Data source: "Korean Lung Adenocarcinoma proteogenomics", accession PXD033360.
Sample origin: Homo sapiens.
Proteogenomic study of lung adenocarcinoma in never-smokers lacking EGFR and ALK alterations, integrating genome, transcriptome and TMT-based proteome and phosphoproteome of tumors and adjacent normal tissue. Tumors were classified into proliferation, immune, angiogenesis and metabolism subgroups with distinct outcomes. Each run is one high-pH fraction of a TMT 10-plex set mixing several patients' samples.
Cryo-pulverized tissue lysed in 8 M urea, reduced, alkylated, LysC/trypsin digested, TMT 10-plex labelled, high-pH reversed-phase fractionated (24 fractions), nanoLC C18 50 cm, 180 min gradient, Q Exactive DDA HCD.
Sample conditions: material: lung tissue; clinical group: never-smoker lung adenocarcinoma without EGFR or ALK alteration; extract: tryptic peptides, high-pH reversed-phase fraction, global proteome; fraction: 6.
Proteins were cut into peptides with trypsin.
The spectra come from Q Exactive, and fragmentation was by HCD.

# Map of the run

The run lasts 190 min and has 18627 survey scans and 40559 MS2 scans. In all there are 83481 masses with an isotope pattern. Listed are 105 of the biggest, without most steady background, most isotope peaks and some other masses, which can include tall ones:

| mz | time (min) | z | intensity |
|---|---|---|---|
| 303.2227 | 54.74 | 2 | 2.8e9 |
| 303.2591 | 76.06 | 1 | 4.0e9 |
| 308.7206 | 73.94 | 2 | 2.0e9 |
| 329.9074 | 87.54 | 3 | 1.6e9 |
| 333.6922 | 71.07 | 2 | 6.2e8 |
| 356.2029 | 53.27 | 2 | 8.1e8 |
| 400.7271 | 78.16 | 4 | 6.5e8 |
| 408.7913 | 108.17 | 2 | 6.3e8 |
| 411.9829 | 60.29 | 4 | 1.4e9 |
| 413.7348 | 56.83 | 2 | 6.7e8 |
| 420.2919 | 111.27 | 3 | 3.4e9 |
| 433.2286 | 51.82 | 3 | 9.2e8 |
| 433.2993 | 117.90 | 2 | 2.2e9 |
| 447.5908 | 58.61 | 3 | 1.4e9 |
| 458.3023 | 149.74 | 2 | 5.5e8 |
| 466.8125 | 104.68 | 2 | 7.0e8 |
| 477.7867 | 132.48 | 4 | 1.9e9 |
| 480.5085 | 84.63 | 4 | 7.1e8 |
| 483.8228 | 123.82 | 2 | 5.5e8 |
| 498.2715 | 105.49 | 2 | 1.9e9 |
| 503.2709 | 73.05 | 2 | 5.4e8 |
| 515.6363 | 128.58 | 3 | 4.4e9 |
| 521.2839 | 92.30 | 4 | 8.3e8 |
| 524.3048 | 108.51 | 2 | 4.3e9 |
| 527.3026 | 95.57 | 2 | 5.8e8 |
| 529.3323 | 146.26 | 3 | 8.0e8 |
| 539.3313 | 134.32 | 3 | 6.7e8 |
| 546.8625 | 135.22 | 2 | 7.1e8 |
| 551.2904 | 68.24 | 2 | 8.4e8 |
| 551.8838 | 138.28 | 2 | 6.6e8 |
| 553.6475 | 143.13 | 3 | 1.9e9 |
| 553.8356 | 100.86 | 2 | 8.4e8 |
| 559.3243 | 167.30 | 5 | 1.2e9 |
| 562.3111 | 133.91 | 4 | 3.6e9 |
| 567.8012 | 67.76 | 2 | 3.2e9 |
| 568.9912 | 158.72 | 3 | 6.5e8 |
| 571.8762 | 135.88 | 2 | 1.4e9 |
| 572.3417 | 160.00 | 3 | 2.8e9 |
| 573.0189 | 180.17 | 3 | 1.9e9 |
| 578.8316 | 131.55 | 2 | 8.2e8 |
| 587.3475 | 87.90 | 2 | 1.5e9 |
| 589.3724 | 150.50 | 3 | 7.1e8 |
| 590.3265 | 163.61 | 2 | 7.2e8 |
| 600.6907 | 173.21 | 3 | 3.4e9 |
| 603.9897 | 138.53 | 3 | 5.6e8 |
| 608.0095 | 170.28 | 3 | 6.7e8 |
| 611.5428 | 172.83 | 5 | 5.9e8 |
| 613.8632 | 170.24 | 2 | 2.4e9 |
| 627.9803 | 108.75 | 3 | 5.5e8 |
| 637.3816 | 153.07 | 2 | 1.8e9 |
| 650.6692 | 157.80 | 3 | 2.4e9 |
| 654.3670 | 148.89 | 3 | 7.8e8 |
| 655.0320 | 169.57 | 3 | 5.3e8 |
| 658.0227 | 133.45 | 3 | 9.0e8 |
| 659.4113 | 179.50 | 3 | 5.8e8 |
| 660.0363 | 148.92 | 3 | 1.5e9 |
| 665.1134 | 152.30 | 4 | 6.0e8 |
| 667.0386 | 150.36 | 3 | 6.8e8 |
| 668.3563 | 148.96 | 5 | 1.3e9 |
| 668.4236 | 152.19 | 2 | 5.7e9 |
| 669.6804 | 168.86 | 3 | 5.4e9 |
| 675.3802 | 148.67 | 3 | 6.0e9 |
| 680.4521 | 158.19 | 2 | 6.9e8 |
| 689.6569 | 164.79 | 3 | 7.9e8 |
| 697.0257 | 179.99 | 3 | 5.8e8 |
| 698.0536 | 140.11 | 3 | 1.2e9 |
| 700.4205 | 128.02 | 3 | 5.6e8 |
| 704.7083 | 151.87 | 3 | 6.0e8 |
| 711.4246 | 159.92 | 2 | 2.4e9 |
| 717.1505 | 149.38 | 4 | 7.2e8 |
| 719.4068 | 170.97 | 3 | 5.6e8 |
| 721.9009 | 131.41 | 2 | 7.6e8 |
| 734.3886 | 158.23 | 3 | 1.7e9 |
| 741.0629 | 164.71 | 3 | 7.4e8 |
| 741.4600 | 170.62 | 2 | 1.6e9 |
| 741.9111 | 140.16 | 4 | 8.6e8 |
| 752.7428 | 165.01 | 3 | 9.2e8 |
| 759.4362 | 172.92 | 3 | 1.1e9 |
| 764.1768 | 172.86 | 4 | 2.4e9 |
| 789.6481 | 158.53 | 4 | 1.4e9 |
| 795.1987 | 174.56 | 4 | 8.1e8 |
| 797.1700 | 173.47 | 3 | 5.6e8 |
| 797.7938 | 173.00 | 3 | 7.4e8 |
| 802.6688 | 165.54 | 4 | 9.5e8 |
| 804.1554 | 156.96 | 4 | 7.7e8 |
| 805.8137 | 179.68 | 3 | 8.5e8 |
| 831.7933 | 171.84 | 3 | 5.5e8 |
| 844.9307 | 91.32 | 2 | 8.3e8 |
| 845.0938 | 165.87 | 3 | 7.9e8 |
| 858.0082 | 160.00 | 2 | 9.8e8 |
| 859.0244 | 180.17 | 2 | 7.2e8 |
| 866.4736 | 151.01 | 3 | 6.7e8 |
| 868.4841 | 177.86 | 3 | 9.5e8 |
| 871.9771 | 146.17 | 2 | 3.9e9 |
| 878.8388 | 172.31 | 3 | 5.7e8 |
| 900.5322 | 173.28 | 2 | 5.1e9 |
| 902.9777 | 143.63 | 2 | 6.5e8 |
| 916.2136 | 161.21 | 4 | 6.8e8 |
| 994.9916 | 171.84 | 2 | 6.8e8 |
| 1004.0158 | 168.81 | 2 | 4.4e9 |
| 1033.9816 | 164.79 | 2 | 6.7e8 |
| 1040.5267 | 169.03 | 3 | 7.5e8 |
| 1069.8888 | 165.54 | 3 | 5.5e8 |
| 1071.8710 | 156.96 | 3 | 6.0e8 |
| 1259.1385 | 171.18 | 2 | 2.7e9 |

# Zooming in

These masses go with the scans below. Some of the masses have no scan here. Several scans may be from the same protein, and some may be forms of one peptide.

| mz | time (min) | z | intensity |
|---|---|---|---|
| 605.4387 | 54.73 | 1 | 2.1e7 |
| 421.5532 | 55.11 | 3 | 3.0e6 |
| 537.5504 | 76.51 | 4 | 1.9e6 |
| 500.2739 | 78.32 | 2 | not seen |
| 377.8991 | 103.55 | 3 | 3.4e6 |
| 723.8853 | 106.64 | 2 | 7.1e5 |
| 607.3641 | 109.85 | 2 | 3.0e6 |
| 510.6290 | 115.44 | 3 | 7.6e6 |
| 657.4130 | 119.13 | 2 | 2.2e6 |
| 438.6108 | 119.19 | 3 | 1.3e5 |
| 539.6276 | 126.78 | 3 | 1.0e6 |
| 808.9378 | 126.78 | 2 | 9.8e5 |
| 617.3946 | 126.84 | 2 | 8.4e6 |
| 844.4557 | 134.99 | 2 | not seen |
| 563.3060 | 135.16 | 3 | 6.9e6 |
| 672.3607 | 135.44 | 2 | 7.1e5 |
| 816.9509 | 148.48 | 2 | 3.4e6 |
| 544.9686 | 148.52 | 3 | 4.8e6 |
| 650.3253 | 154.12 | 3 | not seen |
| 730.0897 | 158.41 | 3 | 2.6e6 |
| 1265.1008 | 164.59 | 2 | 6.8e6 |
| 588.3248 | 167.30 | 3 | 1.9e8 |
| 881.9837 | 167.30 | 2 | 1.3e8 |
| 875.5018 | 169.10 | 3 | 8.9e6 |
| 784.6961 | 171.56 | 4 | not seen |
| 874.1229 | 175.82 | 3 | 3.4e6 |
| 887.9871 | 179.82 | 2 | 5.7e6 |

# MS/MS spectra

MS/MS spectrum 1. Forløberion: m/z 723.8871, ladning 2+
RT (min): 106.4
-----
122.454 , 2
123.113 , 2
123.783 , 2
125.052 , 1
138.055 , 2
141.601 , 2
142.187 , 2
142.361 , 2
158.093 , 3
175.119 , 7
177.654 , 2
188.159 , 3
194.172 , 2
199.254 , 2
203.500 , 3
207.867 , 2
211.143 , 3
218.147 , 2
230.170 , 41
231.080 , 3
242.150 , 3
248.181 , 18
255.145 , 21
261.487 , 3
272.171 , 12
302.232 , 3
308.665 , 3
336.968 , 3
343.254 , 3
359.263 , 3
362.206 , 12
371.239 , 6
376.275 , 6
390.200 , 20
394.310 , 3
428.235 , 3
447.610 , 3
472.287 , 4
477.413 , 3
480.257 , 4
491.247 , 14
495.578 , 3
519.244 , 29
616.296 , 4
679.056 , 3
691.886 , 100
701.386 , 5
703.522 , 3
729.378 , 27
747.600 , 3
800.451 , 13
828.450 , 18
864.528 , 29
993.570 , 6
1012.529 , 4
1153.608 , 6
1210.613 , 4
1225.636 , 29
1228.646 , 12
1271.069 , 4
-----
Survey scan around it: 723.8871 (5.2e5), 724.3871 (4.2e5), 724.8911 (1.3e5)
Candidate sequences:
1. (+229.16)-C(+57.02)EPIVM(+15.99)TVPR (confidence 99%)
Peak identities: 158.093 y1-NH3, 175.119 y1, 230.170 intact tag, 255.145 y2-NH3, 272.171 y2, 362.206 a1, 371.239 y3, 390.200 b1, 472.287 y4, 491.247 a2, 519.244 b2, 616.296 b3, 691.886 precursor-CH4SO²⁺, 701.386 a4, 729.378 b4, 800.451 a5, 828.450 b5, 864.528 y8-CH4SO, 993.570 y9-CH4SO, 1012.529 b7-CH4SO

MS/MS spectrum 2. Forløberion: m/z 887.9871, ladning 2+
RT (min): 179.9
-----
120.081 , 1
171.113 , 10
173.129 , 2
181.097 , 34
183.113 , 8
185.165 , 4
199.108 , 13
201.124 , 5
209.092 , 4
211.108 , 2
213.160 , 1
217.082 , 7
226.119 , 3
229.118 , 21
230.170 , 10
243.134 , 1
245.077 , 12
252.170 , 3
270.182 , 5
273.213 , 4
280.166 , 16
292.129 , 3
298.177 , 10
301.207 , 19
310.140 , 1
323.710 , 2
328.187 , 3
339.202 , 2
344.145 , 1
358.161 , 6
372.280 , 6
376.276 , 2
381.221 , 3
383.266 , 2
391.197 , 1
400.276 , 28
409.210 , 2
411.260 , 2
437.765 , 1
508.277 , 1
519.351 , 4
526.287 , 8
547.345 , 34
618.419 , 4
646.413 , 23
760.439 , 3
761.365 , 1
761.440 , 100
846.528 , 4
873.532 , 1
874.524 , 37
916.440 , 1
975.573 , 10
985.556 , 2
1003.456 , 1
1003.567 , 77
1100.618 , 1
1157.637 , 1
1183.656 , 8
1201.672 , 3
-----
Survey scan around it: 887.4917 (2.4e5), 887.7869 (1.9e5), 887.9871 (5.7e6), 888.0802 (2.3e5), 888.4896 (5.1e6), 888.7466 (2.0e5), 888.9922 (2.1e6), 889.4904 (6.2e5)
Candidate sequences:
1. (+229.16)-AVFVDLEPTVIDEV (confidence 99%)
Peak identities: 120.081 immonium F, 171.113 internal-PT-CO, 173.129 internal-TV-CO, 181.097 internal-PT-H2O, 183.113 internal-TV-H2O, 185.165 internal-VI-CO, 199.108 internal-PT, 201.124 internal-TV, 213.160 internal-VI, 217.082 internal-DE-CO, 229.118 y2-H2O, 230.170 intact tag, 243.134 internal-LE, 245.077 internal-DE, 273.213 a1, 280.166 internal-PTV-H2O, 298.177 internal-PTV, 301.207 b1, 328.187 internal-VDL, 344.145 y3-H2O, 358.161 internal-DLE, 372.280 a2, 400.276 b2, 411.260 internal-PTVI, 519.351 a3, 526.287 internal-PTVID, 547.345 b3, 618.419 a4, 646.413 b4, 761.440 b5, 846.528 a6, 874.524 b6, 975.573 a7, 985.556 b7-H2O, 1003.567 b7, 1100.618 b8, 1183.656 b9-H2O, 1201.672 b9

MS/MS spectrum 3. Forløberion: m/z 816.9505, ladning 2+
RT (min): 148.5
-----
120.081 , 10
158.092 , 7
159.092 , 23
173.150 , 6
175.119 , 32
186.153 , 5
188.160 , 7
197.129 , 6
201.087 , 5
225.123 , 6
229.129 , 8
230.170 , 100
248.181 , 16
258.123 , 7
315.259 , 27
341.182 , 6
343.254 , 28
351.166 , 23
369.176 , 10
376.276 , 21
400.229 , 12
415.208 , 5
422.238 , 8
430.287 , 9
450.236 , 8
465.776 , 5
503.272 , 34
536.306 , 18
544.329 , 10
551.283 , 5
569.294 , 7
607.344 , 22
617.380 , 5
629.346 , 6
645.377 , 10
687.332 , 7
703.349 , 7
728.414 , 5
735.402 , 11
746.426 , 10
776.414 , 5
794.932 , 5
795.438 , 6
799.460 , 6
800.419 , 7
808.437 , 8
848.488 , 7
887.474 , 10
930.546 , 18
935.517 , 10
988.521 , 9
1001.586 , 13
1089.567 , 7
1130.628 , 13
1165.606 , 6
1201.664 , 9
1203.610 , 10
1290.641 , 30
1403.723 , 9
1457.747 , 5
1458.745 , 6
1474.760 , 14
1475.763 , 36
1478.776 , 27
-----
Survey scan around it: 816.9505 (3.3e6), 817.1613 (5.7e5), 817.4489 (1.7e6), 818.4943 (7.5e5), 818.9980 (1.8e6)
Candidate sequences:
1. (+229.16)-LSNTTAIAEAWAR (confidence 99%)
Peak identities: 158.092 y1-NH3, 159.092 immonium W, 175.119 y1, 201.087 internal-AE, 229.129 y2-NH3, 230.170 intact tag, 258.123 internal-AW, 315.259 a1, 343.254 b1, 415.208 y3-NH3, 430.287 b2, 503.272 y4, 544.329 b3, 617.380 a4, 645.377 b4, 703.349 y6, 728.414 b5-H2O, 746.426 b5, 808.437 precursor-NH3²⁺, 887.474 y8, 930.546 b7, 988.521 y9, 1001.586 b8, 1089.567 y10, 1130.628 b9, 1201.664 b10, 1203.610 y11, 1290.641 y12

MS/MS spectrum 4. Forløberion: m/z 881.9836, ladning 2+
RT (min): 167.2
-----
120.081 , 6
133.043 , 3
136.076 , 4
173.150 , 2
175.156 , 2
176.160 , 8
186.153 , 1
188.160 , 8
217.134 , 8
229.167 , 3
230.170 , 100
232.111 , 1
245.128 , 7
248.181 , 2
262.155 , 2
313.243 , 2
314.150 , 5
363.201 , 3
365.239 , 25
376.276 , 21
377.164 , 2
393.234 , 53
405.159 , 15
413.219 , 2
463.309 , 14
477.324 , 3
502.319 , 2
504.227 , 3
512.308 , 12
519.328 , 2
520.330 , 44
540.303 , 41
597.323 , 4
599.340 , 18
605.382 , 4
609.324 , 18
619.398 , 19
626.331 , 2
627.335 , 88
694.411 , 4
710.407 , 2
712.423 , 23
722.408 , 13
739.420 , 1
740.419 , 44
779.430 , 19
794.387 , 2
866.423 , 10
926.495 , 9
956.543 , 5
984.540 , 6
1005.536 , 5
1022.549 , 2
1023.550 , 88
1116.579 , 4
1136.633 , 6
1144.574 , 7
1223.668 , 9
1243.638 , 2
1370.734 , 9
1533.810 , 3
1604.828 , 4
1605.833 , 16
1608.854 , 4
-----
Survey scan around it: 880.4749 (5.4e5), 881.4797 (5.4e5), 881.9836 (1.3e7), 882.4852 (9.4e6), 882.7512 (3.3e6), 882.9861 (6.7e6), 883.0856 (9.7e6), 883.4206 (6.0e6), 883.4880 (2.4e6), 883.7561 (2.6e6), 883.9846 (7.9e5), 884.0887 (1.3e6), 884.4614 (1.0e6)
Candidate sequences:
1. (+229.16)-YFSLPFC(+57.02)VGSK(+229.16) (confidence 99%)
Peak identities: 120.081 immonium F, 133.043 immonium C(cam), 136.076 immonium Y, 217.134 internal-PF-CO, 230.170 intact tag, 245.128 internal-PF, 365.239 a1, 376.276 y1, 393.234 b1, 405.159 internal-PFC(+57.02), 463.309 y2, 502.319 y3-H2O, 504.227 internal-PFC(+57.02)V, 512.308 a2, 520.330 y3, 540.303 b2, 599.340 a3, 609.324 b3-H2O, 619.398 y4, 627.335 b3, 712.423 a4, 722.408 b4-H2O, 740.419 b4, 779.430 y5, 926.495 y6, 956.543 a6, 984.540 b6, 1005.536 y7-H2O, 1023.550 y7, 1116.579 a7, 1136.633 y8, 1144.574 b7, 1223.668 y9, 1243.638 b8, 1370.734 y10

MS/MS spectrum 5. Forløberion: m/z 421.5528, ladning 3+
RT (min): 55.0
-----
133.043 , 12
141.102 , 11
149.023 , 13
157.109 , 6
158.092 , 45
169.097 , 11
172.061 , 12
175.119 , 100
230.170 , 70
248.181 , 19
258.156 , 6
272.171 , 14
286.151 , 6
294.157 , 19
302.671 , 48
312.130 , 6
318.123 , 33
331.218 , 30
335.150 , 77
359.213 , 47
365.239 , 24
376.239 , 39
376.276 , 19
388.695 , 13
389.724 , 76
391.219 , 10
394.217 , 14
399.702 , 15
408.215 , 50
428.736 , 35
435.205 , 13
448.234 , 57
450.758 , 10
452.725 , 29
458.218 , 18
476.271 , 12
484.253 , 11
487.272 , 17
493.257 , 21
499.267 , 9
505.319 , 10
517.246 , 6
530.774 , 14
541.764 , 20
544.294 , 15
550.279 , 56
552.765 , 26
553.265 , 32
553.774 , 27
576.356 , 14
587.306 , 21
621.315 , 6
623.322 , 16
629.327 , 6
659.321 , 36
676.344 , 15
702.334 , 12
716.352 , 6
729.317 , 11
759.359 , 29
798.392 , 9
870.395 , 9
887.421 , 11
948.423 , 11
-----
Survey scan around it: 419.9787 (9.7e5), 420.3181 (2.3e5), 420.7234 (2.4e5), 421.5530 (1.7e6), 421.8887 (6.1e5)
Candidate sequences:
1. (+229.16)-EQGDRIC(+57.02)R (confidence 99%)
Peak identities: 133.043 immonium C(cam), 157.109 y1-H2O, 158.092 y1-NH3, 175.119 y1, 230.170 intact tag, 294.157 y4-NH3²⁺, 302.671 y4²⁺, 318.123 y2-NH3, 331.218 a1, 335.150 y2, 359.213 b1, 388.695 y6²⁺, 399.702 b5-NH3²⁺, 408.215 b5²⁺, 448.234 y3, 452.725 y7²⁺, 487.272 b2, 544.294 b3, 587.306 y4-NH3, 659.321 b4, 702.334 y5-NH3, 759.359 y6-NH3, 798.392 b5-NH3, 887.421 y7-NH3

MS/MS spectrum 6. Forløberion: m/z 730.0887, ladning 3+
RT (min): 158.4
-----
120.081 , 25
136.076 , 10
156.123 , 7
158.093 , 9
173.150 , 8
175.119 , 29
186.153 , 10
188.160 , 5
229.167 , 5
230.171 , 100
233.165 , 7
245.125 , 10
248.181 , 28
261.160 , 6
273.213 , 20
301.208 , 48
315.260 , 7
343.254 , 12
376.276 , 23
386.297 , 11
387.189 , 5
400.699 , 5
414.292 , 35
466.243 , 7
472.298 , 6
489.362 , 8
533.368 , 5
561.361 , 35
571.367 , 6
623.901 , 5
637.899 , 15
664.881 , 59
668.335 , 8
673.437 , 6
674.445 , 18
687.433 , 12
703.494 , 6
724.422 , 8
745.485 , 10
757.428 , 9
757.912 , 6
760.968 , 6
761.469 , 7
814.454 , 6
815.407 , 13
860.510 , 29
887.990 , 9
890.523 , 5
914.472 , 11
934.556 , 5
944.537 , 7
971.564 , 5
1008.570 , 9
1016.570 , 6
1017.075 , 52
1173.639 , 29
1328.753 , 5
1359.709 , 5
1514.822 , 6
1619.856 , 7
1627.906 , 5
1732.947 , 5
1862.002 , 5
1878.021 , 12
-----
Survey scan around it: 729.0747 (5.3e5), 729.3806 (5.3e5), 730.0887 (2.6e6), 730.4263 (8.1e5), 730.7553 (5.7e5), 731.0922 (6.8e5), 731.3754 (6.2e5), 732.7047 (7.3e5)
Candidate sequences:
1. (+229.16)-AIFLADGK(+229.16)VFTTGFSR (confidence 99%)
Peak identities: 120.081 immonium F, 158.093 y1-NH3, 175.119 y1, 230.171 intact tag, 233.165 internal-IF-CO, 245.125 y2-NH3, 261.160 internal-IF, 273.213 a1, 301.208 b1, 386.297 a2, 414.292 b2, 466.243 y4, 533.368 a3, 561.361 b3, 637.899 b8²⁺, 664.881 y10²⁺, 668.335 y6, 674.445 b4, 687.433 b9²⁺, 724.422 precursor-NH3³⁺, 745.485 b5, 757.912 y12²⁺, 760.968 b10²⁺, 761.469 b10²⁺+i, 814.454 y13²⁺, 815.407 y7, 860.510 b6, 887.990 y14²⁺, 890.523 b13²⁺, 914.472 y8, 944.537 y15²⁺, 1328.753 y10, 1514.822 y12, 1627.906 y13

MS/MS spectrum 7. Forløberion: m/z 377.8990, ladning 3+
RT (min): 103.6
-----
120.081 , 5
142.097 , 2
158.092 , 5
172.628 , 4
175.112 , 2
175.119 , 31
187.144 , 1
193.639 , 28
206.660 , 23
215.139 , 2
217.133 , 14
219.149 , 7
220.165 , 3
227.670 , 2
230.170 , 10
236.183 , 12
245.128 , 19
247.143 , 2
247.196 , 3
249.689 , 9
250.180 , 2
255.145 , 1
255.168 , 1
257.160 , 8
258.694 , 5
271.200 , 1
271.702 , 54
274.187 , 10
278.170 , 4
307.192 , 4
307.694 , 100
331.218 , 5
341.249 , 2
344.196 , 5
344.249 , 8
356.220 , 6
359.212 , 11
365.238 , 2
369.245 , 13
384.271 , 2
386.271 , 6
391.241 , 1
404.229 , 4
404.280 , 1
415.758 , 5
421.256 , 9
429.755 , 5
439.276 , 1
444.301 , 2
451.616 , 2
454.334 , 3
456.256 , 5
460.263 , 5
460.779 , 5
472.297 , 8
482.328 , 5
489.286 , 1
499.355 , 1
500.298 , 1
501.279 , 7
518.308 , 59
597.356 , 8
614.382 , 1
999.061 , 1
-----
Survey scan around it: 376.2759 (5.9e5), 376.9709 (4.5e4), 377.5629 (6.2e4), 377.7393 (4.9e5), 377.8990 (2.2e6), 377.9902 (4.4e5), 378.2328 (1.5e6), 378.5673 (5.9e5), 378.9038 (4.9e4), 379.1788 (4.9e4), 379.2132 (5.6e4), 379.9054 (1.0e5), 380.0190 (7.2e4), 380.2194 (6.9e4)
Candidate sequences:
1. (+229.16)-RIDPFVR (confidence 99%)
Peak identities: 120.081 immonium F, 158.092 y1-NH3, 175.119 y1, 193.639 b1²⁺, 217.133 internal-PF-CO, 219.149 internal-FV-CO, 230.170 intact tag, 245.128 internal-PF, 247.143 internal-FV, 250.180 b2²⁺, 257.160 y2-NH3, 274.187 y2, 307.694 b3²⁺, 344.196 internal-PFV, 356.220 b4²⁺, 386.271 b1, 404.229 y3-NH3, 421.256 y3, 429.755 b5²⁺, 482.328 b2-NH3, 499.355 b2, 500.298 y4-H2O, 501.279 y4-NH3, 518.308 y4, 597.356 b3-NH3, 614.382 b3

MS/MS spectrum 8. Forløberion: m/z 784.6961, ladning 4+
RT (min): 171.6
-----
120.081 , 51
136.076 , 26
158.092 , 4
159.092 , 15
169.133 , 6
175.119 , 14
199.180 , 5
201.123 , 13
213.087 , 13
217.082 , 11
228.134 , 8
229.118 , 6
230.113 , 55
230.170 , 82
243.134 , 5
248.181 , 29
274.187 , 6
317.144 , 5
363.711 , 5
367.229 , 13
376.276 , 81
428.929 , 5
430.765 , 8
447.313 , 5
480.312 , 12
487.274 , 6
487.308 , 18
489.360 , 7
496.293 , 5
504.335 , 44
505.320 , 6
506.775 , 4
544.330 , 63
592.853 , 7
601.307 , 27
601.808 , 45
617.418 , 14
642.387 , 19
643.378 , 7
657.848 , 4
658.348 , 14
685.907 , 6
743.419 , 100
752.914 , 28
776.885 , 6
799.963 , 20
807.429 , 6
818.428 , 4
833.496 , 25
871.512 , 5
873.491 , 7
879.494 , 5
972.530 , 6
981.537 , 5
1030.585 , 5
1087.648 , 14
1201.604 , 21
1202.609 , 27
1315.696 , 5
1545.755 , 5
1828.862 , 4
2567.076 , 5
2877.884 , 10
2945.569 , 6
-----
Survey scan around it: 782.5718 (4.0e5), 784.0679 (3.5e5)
Candidate sequences:
1. (+229.16)-K(+229.16)GESLNPVSDLFSELNISEIQK(+229.16) as its M+1 isotope (confidence 98%)
Peak identities: 120.081 immonium F, 201.123 internal-SL, 217.082 internal-ES, 228.134 internal-LN, 229.118 internal-DL, 230.170 intact tag, 243.134 internal-EL, 376.276 y1, 430.765 b4²⁺, 487.308 b5²⁺, 504.335 y2, 544.330 b6²⁺, 592.853 b7²⁺, 617.418 y3, 642.387 b8²⁺, 685.907 b9²⁺, 743.419 b10²⁺, 799.963 b11²⁺, 833.496 y5, 873.491 b12²⁺, 972.530 b14-H2O²⁺, 981.537 b14²⁺, 1087.648 b6

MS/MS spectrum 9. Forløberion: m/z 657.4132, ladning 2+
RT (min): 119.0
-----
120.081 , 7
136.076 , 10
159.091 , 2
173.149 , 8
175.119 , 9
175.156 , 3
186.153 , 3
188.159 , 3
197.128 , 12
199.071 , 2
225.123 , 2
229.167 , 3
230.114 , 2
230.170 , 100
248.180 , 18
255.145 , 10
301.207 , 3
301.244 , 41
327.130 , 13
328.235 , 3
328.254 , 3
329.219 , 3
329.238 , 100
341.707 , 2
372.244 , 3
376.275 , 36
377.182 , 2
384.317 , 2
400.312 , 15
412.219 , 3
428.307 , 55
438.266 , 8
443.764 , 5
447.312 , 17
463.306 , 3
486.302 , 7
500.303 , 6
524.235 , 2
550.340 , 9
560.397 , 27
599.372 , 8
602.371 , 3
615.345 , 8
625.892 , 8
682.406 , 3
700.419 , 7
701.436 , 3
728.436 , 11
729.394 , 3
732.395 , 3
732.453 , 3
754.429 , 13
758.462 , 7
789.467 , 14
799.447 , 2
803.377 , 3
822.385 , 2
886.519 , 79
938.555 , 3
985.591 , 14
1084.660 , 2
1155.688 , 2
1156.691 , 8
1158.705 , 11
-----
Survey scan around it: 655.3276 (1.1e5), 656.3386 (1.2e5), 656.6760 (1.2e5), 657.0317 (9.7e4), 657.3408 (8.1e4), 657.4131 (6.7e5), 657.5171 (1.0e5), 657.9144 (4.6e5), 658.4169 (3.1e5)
Candidate sequences:
1. (+229.16)-VVPGGDLAK(+229.16) (confidence 99%)
Peak identities: 197.128 internal-VP, 230.170 intact tag, 301.244 a1, 327.130 internal-PGGD, 329.238 b1, 376.275 y1, 400.312 a2, 428.307 b2, 443.764 y7²⁺, 447.312 y2, 560.397 y3, 754.429 b6, 789.467 y6, 886.519 y7, 938.555 b8, 985.591 y8

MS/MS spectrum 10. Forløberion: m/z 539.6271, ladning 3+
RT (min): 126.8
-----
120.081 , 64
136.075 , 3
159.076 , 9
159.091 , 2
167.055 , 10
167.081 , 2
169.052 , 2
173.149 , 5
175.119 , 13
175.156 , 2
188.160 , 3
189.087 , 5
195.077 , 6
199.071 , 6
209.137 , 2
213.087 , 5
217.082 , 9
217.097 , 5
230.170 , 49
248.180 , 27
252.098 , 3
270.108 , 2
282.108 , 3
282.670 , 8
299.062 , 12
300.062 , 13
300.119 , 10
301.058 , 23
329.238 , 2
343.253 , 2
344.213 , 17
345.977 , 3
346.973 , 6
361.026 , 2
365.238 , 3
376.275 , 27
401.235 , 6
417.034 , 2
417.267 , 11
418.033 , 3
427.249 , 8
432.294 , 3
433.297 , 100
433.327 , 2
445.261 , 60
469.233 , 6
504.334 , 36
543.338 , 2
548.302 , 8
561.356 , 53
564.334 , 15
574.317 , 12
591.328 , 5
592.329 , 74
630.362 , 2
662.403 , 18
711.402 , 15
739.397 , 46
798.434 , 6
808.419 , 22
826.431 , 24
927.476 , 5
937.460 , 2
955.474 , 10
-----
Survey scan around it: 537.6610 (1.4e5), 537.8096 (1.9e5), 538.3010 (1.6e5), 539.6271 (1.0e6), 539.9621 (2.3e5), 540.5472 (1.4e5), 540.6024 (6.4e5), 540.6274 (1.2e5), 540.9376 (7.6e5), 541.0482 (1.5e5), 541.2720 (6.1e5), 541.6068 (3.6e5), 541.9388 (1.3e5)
Candidate sequences:
1. (+229.16)-NTFFSETGAGK(+229.16) (confidence 99%)
Peak identities: 120.081 immonium F, 159.076 internal-TG, 189.087 internal-SE-CO, 199.071 internal-SE-H2O, 217.082 internal-SE, 230.170 intact tag, 344.213 b1, 376.275 y1, 417.267 a2, 427.249 b2-H2O, 433.297 y2, 445.261 b2, 504.334 y3, 561.356 y4, 564.334 a3, 574.317 b3-H2O, 592.329 b3, 662.403 y5, 711.402 a4, 739.397 b4, 798.434 a5, 808.419 b5-H2O, 826.431 b5, 927.476 a6, 937.460 b6-H2O, 955.474 b6

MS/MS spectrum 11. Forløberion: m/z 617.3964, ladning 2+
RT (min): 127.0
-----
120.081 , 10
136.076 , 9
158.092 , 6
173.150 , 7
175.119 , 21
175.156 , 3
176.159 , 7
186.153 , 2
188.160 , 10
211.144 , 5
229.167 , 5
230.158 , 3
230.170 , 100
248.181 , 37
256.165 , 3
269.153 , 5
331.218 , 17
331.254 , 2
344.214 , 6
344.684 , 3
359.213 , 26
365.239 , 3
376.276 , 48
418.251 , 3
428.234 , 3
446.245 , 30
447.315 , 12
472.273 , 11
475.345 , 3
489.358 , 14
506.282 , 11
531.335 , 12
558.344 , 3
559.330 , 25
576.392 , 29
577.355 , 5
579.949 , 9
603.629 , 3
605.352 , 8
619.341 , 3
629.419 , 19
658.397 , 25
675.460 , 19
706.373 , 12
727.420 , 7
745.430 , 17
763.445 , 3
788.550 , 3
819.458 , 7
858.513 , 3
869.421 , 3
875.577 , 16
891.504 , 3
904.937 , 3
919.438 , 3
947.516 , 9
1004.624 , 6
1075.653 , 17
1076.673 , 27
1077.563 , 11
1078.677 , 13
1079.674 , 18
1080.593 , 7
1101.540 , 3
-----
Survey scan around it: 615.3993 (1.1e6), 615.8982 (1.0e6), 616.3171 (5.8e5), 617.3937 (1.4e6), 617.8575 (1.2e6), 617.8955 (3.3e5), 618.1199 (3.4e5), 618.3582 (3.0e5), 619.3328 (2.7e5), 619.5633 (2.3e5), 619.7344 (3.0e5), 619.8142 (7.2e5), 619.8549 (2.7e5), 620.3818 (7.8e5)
Candidate sequences:
1. (+229.16)-ESIVSLK(+229.16) (confidence 99%)
Peak identities: 230.170 intact tag, 331.218 a1, 359.213 b1, 376.276 y1, 418.251 a2, 428.234 b2-H2O, 446.245 b2, 489.358 y2, 531.335 a3, 559.330 b3, 576.392 y3, 658.397 b4, 675.460 y4, 727.420 b5-H2O, 745.430 b5, 788.550 y5, 858.513 b6, 875.577 y6

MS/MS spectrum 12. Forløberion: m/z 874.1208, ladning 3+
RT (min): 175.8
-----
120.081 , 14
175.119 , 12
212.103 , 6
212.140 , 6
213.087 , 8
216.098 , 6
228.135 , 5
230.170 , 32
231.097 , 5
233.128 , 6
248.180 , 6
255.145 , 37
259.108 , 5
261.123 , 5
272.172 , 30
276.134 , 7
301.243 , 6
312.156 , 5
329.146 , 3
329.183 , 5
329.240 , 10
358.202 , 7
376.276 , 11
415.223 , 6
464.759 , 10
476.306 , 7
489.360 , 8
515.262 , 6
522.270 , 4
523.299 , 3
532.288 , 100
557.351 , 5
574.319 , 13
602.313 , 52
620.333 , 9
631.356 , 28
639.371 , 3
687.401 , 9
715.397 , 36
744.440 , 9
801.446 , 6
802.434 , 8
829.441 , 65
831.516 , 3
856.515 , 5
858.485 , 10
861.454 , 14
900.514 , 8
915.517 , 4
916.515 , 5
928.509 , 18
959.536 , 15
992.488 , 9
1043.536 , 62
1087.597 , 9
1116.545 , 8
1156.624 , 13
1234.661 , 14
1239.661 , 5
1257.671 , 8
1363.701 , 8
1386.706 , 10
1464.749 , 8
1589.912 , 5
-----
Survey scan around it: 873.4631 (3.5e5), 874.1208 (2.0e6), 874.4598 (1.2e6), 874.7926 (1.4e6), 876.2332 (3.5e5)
Candidate sequences:
1. (+229.16)-FD(-18.01)GALNVDLTEFQTNLVPYPR (confidence 85%)
Peak identities: 120.081 immonium F, 175.119 y1, 213.087 internal-TE-H2O, 216.098 internal-TN, 228.135 internal-LN, 230.170 intact tag, 231.097 internal-TE, 233.128 internal-PY-CO, 255.145 y2-NH3, 261.123 internal-PY, 272.172 y2, 276.134 internal-FQ, 329.146 internal-NVD, 329.183 internal-TNL, 515.262 y4-NH3, 532.288 y4, 574.319 a4, 602.313 b4, 631.356 y5, 687.401 a5, 715.397 b5, 744.440 y6, 801.446 a6, 829.441 b6, 858.485 y7, 900.514 a7, 928.509 b7, 959.536 y8, 1043.536 b8, 1087.597 y9, 1156.624 b9, 1234.661 y10, 1239.661 b10-H2O, 1257.671 b10, 1363.701 y11, 1386.706 b11, 1464.749 y12

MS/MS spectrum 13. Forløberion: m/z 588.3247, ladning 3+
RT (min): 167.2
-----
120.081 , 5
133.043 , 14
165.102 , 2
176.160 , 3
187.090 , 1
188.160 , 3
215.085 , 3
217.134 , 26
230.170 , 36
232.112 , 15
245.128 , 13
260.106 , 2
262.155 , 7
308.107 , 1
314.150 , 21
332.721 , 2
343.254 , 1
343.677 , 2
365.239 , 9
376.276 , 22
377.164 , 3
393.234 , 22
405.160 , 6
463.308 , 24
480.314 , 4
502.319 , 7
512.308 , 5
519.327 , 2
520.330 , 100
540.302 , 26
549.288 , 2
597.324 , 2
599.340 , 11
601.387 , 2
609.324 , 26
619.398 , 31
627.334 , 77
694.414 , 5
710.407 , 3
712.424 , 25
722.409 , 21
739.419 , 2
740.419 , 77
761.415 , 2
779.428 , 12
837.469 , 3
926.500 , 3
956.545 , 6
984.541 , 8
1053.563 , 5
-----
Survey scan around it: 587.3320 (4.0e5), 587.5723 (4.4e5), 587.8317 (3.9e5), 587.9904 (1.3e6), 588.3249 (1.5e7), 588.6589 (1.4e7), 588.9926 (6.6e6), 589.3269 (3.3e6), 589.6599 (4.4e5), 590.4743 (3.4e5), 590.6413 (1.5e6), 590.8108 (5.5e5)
Same neutral mass as scan 4, in a different charge state and at about the same time. The peaks in common include that scan's b4, b6, y1, y2, y3, y4, y5 and y6.
Candidate sequences:
1. (+229.16)-YFSLPFC(+57.02)VGSK(+229.16) (confidence 99%)
Peak identities: 120.081 immonium F, 133.043 immonium C(cam), 217.134 internal-PF-CO, 230.170 intact tag, 232.112 internal-C(+57.02)V-CO, 245.128 internal-PF, 260.106 internal-C(+57.02)V, 308.107 internal-FC(+57.02), 365.239 a1, 376.276 y1, 393.234 b1, 405.160 internal-PFC(+57.02), 463.308 y2, 502.319 y3-H2O, 512.308 a2, 520.330 y3, 540.302 b2, 599.340 a3, 601.387 y4-H2O, 609.324 b3-H2O, 619.398 y4, 627.334 b3, 712.424 a4, 722.409 b4-H2O, 740.419 b4, 761.415 y5-H2O, 779.428 y5, 837.469 b5, 926.500 y6, 956.545 a6, 984.541 b6

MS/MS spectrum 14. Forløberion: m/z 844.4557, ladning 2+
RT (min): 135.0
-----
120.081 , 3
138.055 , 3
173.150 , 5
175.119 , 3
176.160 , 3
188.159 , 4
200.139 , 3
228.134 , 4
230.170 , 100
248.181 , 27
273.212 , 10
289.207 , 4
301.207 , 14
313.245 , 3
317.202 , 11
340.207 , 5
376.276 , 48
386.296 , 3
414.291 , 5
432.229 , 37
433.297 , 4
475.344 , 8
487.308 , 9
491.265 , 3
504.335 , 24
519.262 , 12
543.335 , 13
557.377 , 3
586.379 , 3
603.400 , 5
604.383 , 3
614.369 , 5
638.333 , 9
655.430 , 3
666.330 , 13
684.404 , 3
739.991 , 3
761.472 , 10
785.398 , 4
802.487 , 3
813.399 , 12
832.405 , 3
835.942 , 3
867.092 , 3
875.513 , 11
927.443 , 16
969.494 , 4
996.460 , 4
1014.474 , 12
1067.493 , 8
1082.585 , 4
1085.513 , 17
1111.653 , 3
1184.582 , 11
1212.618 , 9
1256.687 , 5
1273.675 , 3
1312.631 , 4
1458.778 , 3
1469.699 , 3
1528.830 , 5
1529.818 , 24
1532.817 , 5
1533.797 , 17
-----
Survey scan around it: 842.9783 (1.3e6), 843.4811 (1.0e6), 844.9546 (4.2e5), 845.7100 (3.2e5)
Candidate sequences:
1. (+229.16)-SDSFFNSAVQK(+229.16) (confidence 99%)
Peak identities: 120.081 immonium F, 200.139 internal-VQ-CO, 228.134 internal-VQ, 230.170 intact tag, 289.207 a1, 317.202 b1, 376.276 y1, 432.229 b2, 487.308 y2-NH3, 491.265 a3, 504.335 y2, 519.262 b3, 586.379 y3-NH3, 603.400 y3, 638.333 a4, 666.330 b4, 761.472 y5, 785.398 a5, 813.399 b5, 835.942 precursor-NH3²⁺, 875.513 y6, 927.443 b6, 996.460 b7-H2O, 1014.474 b7, 1067.493 b8-H2O, 1085.513 b8, 1184.582 b9, 1256.687 y9, 1312.631 b10

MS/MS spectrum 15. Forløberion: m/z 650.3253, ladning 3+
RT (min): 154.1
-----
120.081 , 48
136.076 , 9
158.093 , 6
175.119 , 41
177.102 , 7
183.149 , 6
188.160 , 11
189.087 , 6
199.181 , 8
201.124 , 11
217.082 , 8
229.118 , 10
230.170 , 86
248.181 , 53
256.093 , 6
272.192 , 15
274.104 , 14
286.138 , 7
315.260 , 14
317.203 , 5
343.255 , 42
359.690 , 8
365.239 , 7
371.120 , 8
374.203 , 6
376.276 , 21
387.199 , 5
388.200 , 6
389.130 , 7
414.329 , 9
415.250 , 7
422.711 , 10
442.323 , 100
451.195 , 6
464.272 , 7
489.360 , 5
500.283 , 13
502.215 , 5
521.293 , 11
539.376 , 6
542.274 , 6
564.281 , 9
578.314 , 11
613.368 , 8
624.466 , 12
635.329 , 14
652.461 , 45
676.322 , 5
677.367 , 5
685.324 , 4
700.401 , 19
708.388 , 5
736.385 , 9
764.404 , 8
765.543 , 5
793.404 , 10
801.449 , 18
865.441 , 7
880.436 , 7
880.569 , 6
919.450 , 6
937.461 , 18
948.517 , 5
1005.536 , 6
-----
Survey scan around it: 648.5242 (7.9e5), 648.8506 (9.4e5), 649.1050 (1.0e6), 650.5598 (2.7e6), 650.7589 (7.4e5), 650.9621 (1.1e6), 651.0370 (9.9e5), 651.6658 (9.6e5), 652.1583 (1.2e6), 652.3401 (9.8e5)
Candidate sequences:
1. (+229.16)-SFGGGTGSGFTSLLM(+15.99)ER (confidence 99%)
Peak identities: 120.081 immonium F, 158.093 y1-NH3, 175.119 y1, 230.170 intact tag, 317.203 b1, 387.199 y3-CH4SO, 451.195 y3, 464.272 b2, 500.283 y4-CH4SO, 521.293 b3, 564.281 y4, 578.314 b4, 613.368 y5-CH4SO, 635.329 b5, 677.367 y5, 700.401 y6-CH4SO, 708.388 a6, 736.385 b6, 764.404 y6, 793.404 b7, 801.449 y7-CH4SO, 865.441 y7, 880.436 b8, 919.450 b9-H2O, 937.461 b9, 948.517 y8-CH4SO, 1005.536 y9-CH4SO

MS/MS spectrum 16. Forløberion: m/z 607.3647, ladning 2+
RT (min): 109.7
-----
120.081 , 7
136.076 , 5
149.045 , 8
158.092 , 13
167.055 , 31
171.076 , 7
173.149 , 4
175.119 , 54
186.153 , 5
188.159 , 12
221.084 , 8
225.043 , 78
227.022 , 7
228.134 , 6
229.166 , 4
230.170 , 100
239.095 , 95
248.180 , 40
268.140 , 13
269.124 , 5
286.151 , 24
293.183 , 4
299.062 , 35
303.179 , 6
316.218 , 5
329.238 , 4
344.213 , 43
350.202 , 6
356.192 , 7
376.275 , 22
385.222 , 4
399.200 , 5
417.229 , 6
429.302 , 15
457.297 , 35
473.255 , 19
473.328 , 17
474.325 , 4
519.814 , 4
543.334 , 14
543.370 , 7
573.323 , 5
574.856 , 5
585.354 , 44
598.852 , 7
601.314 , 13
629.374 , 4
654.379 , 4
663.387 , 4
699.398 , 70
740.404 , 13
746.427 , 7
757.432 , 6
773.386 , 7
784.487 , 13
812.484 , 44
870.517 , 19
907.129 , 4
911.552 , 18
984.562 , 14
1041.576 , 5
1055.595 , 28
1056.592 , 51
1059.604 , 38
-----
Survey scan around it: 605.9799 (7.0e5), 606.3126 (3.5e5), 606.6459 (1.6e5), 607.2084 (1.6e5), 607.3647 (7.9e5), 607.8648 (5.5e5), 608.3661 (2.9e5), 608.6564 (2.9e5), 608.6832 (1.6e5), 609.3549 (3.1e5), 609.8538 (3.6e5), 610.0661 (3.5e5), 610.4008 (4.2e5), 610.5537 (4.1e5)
Candidate sequences:
1. (+229.16)-NIQNLVQR (confidence 99%)
Peak identities: 158.092 y1-NH3, 175.119 y1, 230.170 intact tag, 286.151 y2-NH3, 303.179 y2, 316.218 a1, 344.213 b1, 356.192 internal-IQN, 385.222 y3-NH3, 429.302 a2, 457.297 b2, 585.354 b3, 598.852 precursor-NH3²⁺, 629.374 y5, 699.398 b4, 740.404 y6-NH3, 757.432 y6, 784.487 a5, 812.484 b5, 870.517 y7, 911.552 b6

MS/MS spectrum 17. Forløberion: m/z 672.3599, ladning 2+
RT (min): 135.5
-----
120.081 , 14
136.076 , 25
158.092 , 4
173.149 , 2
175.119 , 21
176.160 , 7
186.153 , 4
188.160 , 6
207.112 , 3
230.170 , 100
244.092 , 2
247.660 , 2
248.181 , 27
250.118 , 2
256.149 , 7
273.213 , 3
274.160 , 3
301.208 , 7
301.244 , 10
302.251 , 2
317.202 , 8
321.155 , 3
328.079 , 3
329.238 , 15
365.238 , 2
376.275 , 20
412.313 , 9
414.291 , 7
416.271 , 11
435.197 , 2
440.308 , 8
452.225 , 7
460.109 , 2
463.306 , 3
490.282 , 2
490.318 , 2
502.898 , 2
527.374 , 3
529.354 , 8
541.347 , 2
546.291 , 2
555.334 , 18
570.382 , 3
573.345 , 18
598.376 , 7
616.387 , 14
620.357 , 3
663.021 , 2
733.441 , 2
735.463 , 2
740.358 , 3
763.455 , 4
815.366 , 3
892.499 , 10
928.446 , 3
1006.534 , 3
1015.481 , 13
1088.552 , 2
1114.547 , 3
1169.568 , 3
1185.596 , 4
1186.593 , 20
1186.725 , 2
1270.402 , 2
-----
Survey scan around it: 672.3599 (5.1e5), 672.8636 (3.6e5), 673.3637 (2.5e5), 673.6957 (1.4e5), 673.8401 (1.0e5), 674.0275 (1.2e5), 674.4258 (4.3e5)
Candidate sequences:
1. (+229.16)-VSISFENYR (confidence 99%)
Peak identities: 120.081 immonium F, 136.076 immonium Y, 158.092 y1-NH3, 175.119 y1, 230.170 intact tag, 301.244 a1, 321.155 y2-NH3, 329.238 b1, 416.271 b2, 435.197 y3-NH3, 452.225 y3, 529.354 b3, 598.376 b4-H2O, 616.387 b4, 735.463 a5, 763.455 b5, 815.366 y6, 892.499 b6, 928.446 y7, 1006.534 b7, 1015.481 y8

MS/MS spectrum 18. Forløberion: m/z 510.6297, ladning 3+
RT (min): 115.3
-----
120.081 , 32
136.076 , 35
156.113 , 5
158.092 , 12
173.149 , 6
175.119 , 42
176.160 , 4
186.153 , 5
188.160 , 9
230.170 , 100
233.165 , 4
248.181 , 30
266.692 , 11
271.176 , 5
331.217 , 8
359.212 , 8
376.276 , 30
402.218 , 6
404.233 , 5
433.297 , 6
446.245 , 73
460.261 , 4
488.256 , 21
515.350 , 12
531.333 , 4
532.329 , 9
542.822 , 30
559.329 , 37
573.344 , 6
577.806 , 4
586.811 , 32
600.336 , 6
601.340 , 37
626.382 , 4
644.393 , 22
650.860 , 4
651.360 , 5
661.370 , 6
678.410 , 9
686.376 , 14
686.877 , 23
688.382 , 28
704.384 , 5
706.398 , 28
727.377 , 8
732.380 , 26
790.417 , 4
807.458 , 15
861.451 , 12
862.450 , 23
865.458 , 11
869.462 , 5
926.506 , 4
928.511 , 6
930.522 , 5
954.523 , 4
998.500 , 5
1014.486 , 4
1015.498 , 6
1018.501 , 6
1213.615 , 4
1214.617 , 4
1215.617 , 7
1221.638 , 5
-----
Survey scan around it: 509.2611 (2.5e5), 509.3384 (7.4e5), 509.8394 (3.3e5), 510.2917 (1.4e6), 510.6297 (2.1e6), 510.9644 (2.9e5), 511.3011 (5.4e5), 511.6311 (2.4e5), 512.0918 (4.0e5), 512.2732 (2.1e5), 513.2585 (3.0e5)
Candidate sequences:
1. (+229.16)-TDLFYERK(+229.16) (confidence 99%)
Peak identities: 120.081 immonium F, 136.076 immonium Y, 230.170 intact tag, 266.692 y2²⁺, 331.217 b1, 376.276 y1, 404.233 y4-NH3²⁺, 446.245 b2, 515.350 y2-NH3, 531.333 a3, 542.822 y6²⁺, 559.329 b3, 577.806 b7²⁺, 600.336 y7²⁺, 644.393 y3-NH3, 688.382 b4-H2O, 706.398 b4, 807.458 y4-NH3, 869.462 b5, 954.523 y5-NH3, 998.500 b6

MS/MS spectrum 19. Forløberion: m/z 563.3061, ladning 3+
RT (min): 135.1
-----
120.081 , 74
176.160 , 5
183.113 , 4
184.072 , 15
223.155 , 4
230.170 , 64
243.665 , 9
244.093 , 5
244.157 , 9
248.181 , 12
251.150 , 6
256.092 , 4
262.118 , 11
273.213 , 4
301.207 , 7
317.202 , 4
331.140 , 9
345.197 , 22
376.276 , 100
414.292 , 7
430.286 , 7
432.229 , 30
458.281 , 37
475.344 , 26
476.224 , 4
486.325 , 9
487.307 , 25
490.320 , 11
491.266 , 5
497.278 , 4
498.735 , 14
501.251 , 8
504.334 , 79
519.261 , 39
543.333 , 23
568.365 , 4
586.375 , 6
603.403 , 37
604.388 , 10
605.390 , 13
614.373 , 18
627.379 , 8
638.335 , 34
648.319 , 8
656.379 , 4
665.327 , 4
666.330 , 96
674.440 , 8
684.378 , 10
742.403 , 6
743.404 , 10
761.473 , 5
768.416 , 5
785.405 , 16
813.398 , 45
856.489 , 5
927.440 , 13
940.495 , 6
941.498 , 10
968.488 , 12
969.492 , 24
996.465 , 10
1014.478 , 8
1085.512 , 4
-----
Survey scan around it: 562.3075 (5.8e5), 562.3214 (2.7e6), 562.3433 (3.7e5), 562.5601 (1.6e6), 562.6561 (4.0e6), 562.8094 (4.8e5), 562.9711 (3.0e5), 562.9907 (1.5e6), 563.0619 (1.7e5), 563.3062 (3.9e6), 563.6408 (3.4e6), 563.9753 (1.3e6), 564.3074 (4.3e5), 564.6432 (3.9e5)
Same neutral mass as scan 14, in a different charge state and at about the same time. The peaks in common include that scan's b5, b6, b7, b8, y1, y2, y3 and y5.
Candidate sequences:
1. (+229.16)-SDSFFNSAVQK(+229.16) (confidence 99%)
Peak identities: 120.081 immonium F, 230.170 intact tag, 244.157 y2-NH3²⁺, 262.118 internal-FN, 317.202 b1, 376.276 y1, 432.229 b2, 486.325 y2-H2O, 487.307 y2-NH3, 491.266 a3, 501.251 b3-H2O, 504.334 y2, 519.261 b3, 586.375 y3-NH3, 603.403 y3, 638.335 a4, 648.319 b4-H2O, 666.330 b4, 674.440 y4, 761.473 y5, 785.405 a5, 813.398 b5, 927.440 b6, 996.465 b7-H2O, 1014.478 b7, 1085.512 b8

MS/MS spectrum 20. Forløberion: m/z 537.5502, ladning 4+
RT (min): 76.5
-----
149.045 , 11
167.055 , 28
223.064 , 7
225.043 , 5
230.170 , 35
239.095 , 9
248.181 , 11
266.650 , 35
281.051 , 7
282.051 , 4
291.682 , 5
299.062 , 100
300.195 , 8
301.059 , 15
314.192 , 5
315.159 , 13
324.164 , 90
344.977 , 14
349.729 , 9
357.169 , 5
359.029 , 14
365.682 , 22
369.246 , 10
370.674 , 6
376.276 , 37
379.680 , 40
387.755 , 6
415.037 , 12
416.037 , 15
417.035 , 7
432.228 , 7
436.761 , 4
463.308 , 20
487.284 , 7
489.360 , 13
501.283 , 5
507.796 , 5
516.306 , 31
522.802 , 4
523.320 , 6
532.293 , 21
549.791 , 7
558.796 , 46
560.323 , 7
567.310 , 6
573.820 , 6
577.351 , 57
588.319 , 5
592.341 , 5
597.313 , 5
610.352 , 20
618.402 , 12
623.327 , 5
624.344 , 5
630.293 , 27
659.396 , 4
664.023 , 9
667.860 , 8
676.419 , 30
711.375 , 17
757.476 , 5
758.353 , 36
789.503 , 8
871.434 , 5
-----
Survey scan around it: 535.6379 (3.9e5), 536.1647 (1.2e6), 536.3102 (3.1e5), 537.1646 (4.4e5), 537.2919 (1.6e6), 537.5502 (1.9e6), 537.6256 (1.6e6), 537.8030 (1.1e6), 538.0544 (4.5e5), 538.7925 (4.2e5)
Candidate sequences:
1. (+229.16)-RPGSVSSTDQERELK(+229.16) (confidence 99%)
Peak identities: 230.170 intact tag, 314.192 b4²⁺, 376.276 y1, 387.755 y4²⁺, 489.360 y2, 501.283 b8²⁺, 507.796 y6-NH3²⁺, 516.306 y6²⁺, 523.320 b3-NH3, 549.791 b9-H2O²⁺, 558.796 b9²⁺, 573.820 y7²⁺, 610.352 b4-NH3, 618.402 y3, 624.344 y8²⁺, 667.860 y9²⁺, 711.375 y10²⁺, 757.476 y4-NH3

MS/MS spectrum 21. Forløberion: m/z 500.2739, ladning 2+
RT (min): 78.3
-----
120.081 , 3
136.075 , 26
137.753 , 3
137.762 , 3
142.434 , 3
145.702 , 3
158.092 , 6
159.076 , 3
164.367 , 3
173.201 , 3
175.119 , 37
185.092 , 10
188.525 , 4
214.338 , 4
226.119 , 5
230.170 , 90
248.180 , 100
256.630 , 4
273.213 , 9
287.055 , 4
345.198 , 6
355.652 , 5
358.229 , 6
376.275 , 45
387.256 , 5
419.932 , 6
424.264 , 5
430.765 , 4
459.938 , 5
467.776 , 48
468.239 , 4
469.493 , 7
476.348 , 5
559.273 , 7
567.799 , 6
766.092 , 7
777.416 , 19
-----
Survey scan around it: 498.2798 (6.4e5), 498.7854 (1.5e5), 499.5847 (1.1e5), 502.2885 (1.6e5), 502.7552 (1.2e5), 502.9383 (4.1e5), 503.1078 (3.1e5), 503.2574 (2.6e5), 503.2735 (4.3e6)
Candidate sequences: none found

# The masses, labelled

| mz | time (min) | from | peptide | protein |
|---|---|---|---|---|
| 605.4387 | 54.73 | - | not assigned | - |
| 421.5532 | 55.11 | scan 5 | (+229.16)-EQGDRIC(+57.02)R | CORO1B |
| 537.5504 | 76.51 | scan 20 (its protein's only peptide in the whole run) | (+229.16)-RPGSVSSTDQERELK(+229.16) | IRF2BPL (rests on one peptide) |
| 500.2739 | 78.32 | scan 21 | not assigned | - |
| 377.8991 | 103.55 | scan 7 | (+229.16)-RIDPFVR | DDOST |
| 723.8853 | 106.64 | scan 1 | (+229.16)-C(+57.02)EPIVM(+15.99)TVPR | CORO1B |
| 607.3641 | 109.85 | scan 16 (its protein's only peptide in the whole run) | (+229.16)-NIQNLVQR | CIAO3 (rests on one peptide) |
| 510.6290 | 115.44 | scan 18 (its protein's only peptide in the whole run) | (+229.16)-TDLFYERK(+229.16) | PHF5A (rests on one peptide) |
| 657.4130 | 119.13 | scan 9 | (+229.16)-VVPGGDLAK(+229.16) | TUBA1B (or a close relative) |
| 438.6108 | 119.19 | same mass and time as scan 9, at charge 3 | (+229.16)-VVPGGDLAK(+229.16) | TUBA1B (or a close relative) |
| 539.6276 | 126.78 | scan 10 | (+229.16)-NTFFSETGAGK(+229.16) | TUBA1B (or a close relative) |
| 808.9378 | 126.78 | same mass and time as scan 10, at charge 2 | (+229.16)-NTFFSETGAGK(+229.16) | TUBA1B (or a close relative) |
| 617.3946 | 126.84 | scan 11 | (+229.16)-ESIVSLK(+229.16) | EXOC3 |
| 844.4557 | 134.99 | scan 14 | (+229.16)-SDSFFNSAVQK(+229.16) | DDOST |
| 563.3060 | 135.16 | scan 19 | (+229.16)-SDSFFNSAVQK(+229.16) | DDOST |
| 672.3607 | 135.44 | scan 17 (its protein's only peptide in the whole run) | (+229.16)-VSISFENYR | RIOK3 (rests on one peptide) |
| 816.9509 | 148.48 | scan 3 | (+229.16)-LSNTTAIAEAWAR | TUBA1B (or a close relative) |
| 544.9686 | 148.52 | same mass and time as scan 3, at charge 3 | (+229.16)-LSNTTAIAEAWAR | TUBA1B (or a close relative) |
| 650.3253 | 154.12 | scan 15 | (+229.16)-SFGGGTGSGFTSLLM(+15.99)ER | TUBA1B (or a close relative) |
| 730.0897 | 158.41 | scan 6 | (+229.16)-AIFLADGK(+229.16)VFTTGFSR | CORO1B |
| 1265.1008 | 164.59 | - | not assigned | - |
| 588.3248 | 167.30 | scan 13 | (+229.16)-YFSLPFC(+57.02)VGSK(+229.16) | TM9SF3 |
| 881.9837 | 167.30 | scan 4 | (+229.16)-YFSLPFC(+57.02)VGSK(+229.16) | TM9SF3 |
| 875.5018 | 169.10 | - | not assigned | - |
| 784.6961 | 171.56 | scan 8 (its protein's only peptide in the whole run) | (+229.16)-K(+229.16)GESLNPVSDLFSELNISEIQK(+229.16) as its M+1 isotope | BICD1 (rests on one peptide) |
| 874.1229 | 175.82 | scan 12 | (+229.16)-FD(-18.01)GALNVDLTEFQTNLVPYPR | TUBA1B (or a close relative) |
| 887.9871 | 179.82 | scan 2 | (+229.16)-AVFVDLEPTVIDEV | TUBA1B (or a close relative) |

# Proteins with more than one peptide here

- Scans 1, 5 and 6: 3 peptides of Coronin-1B (CORO1B, Q9BR76). These scans cover residues 226-241, 345-354 and 469-476 of its 489 residues.
- Scans 2, 3, 9, 10, 12 and 15: 6 peptides of Tubulin alpha-1B chain (TUBA1B, P68363). These scans cover residues 50-60, 65-78, 140-156, 244-264, 362-370 and 378-390 of its 451 residues. Each could also come from a close relative.
- Scans 7, 14 and 19: 2 peptides of Dolichyl-diphosphooligosaccharide--protein glycosyltransferase 48 kDa subunit (DDOST, P39656). These scans cover residues 265-275 and 359-365 of its 456 residues.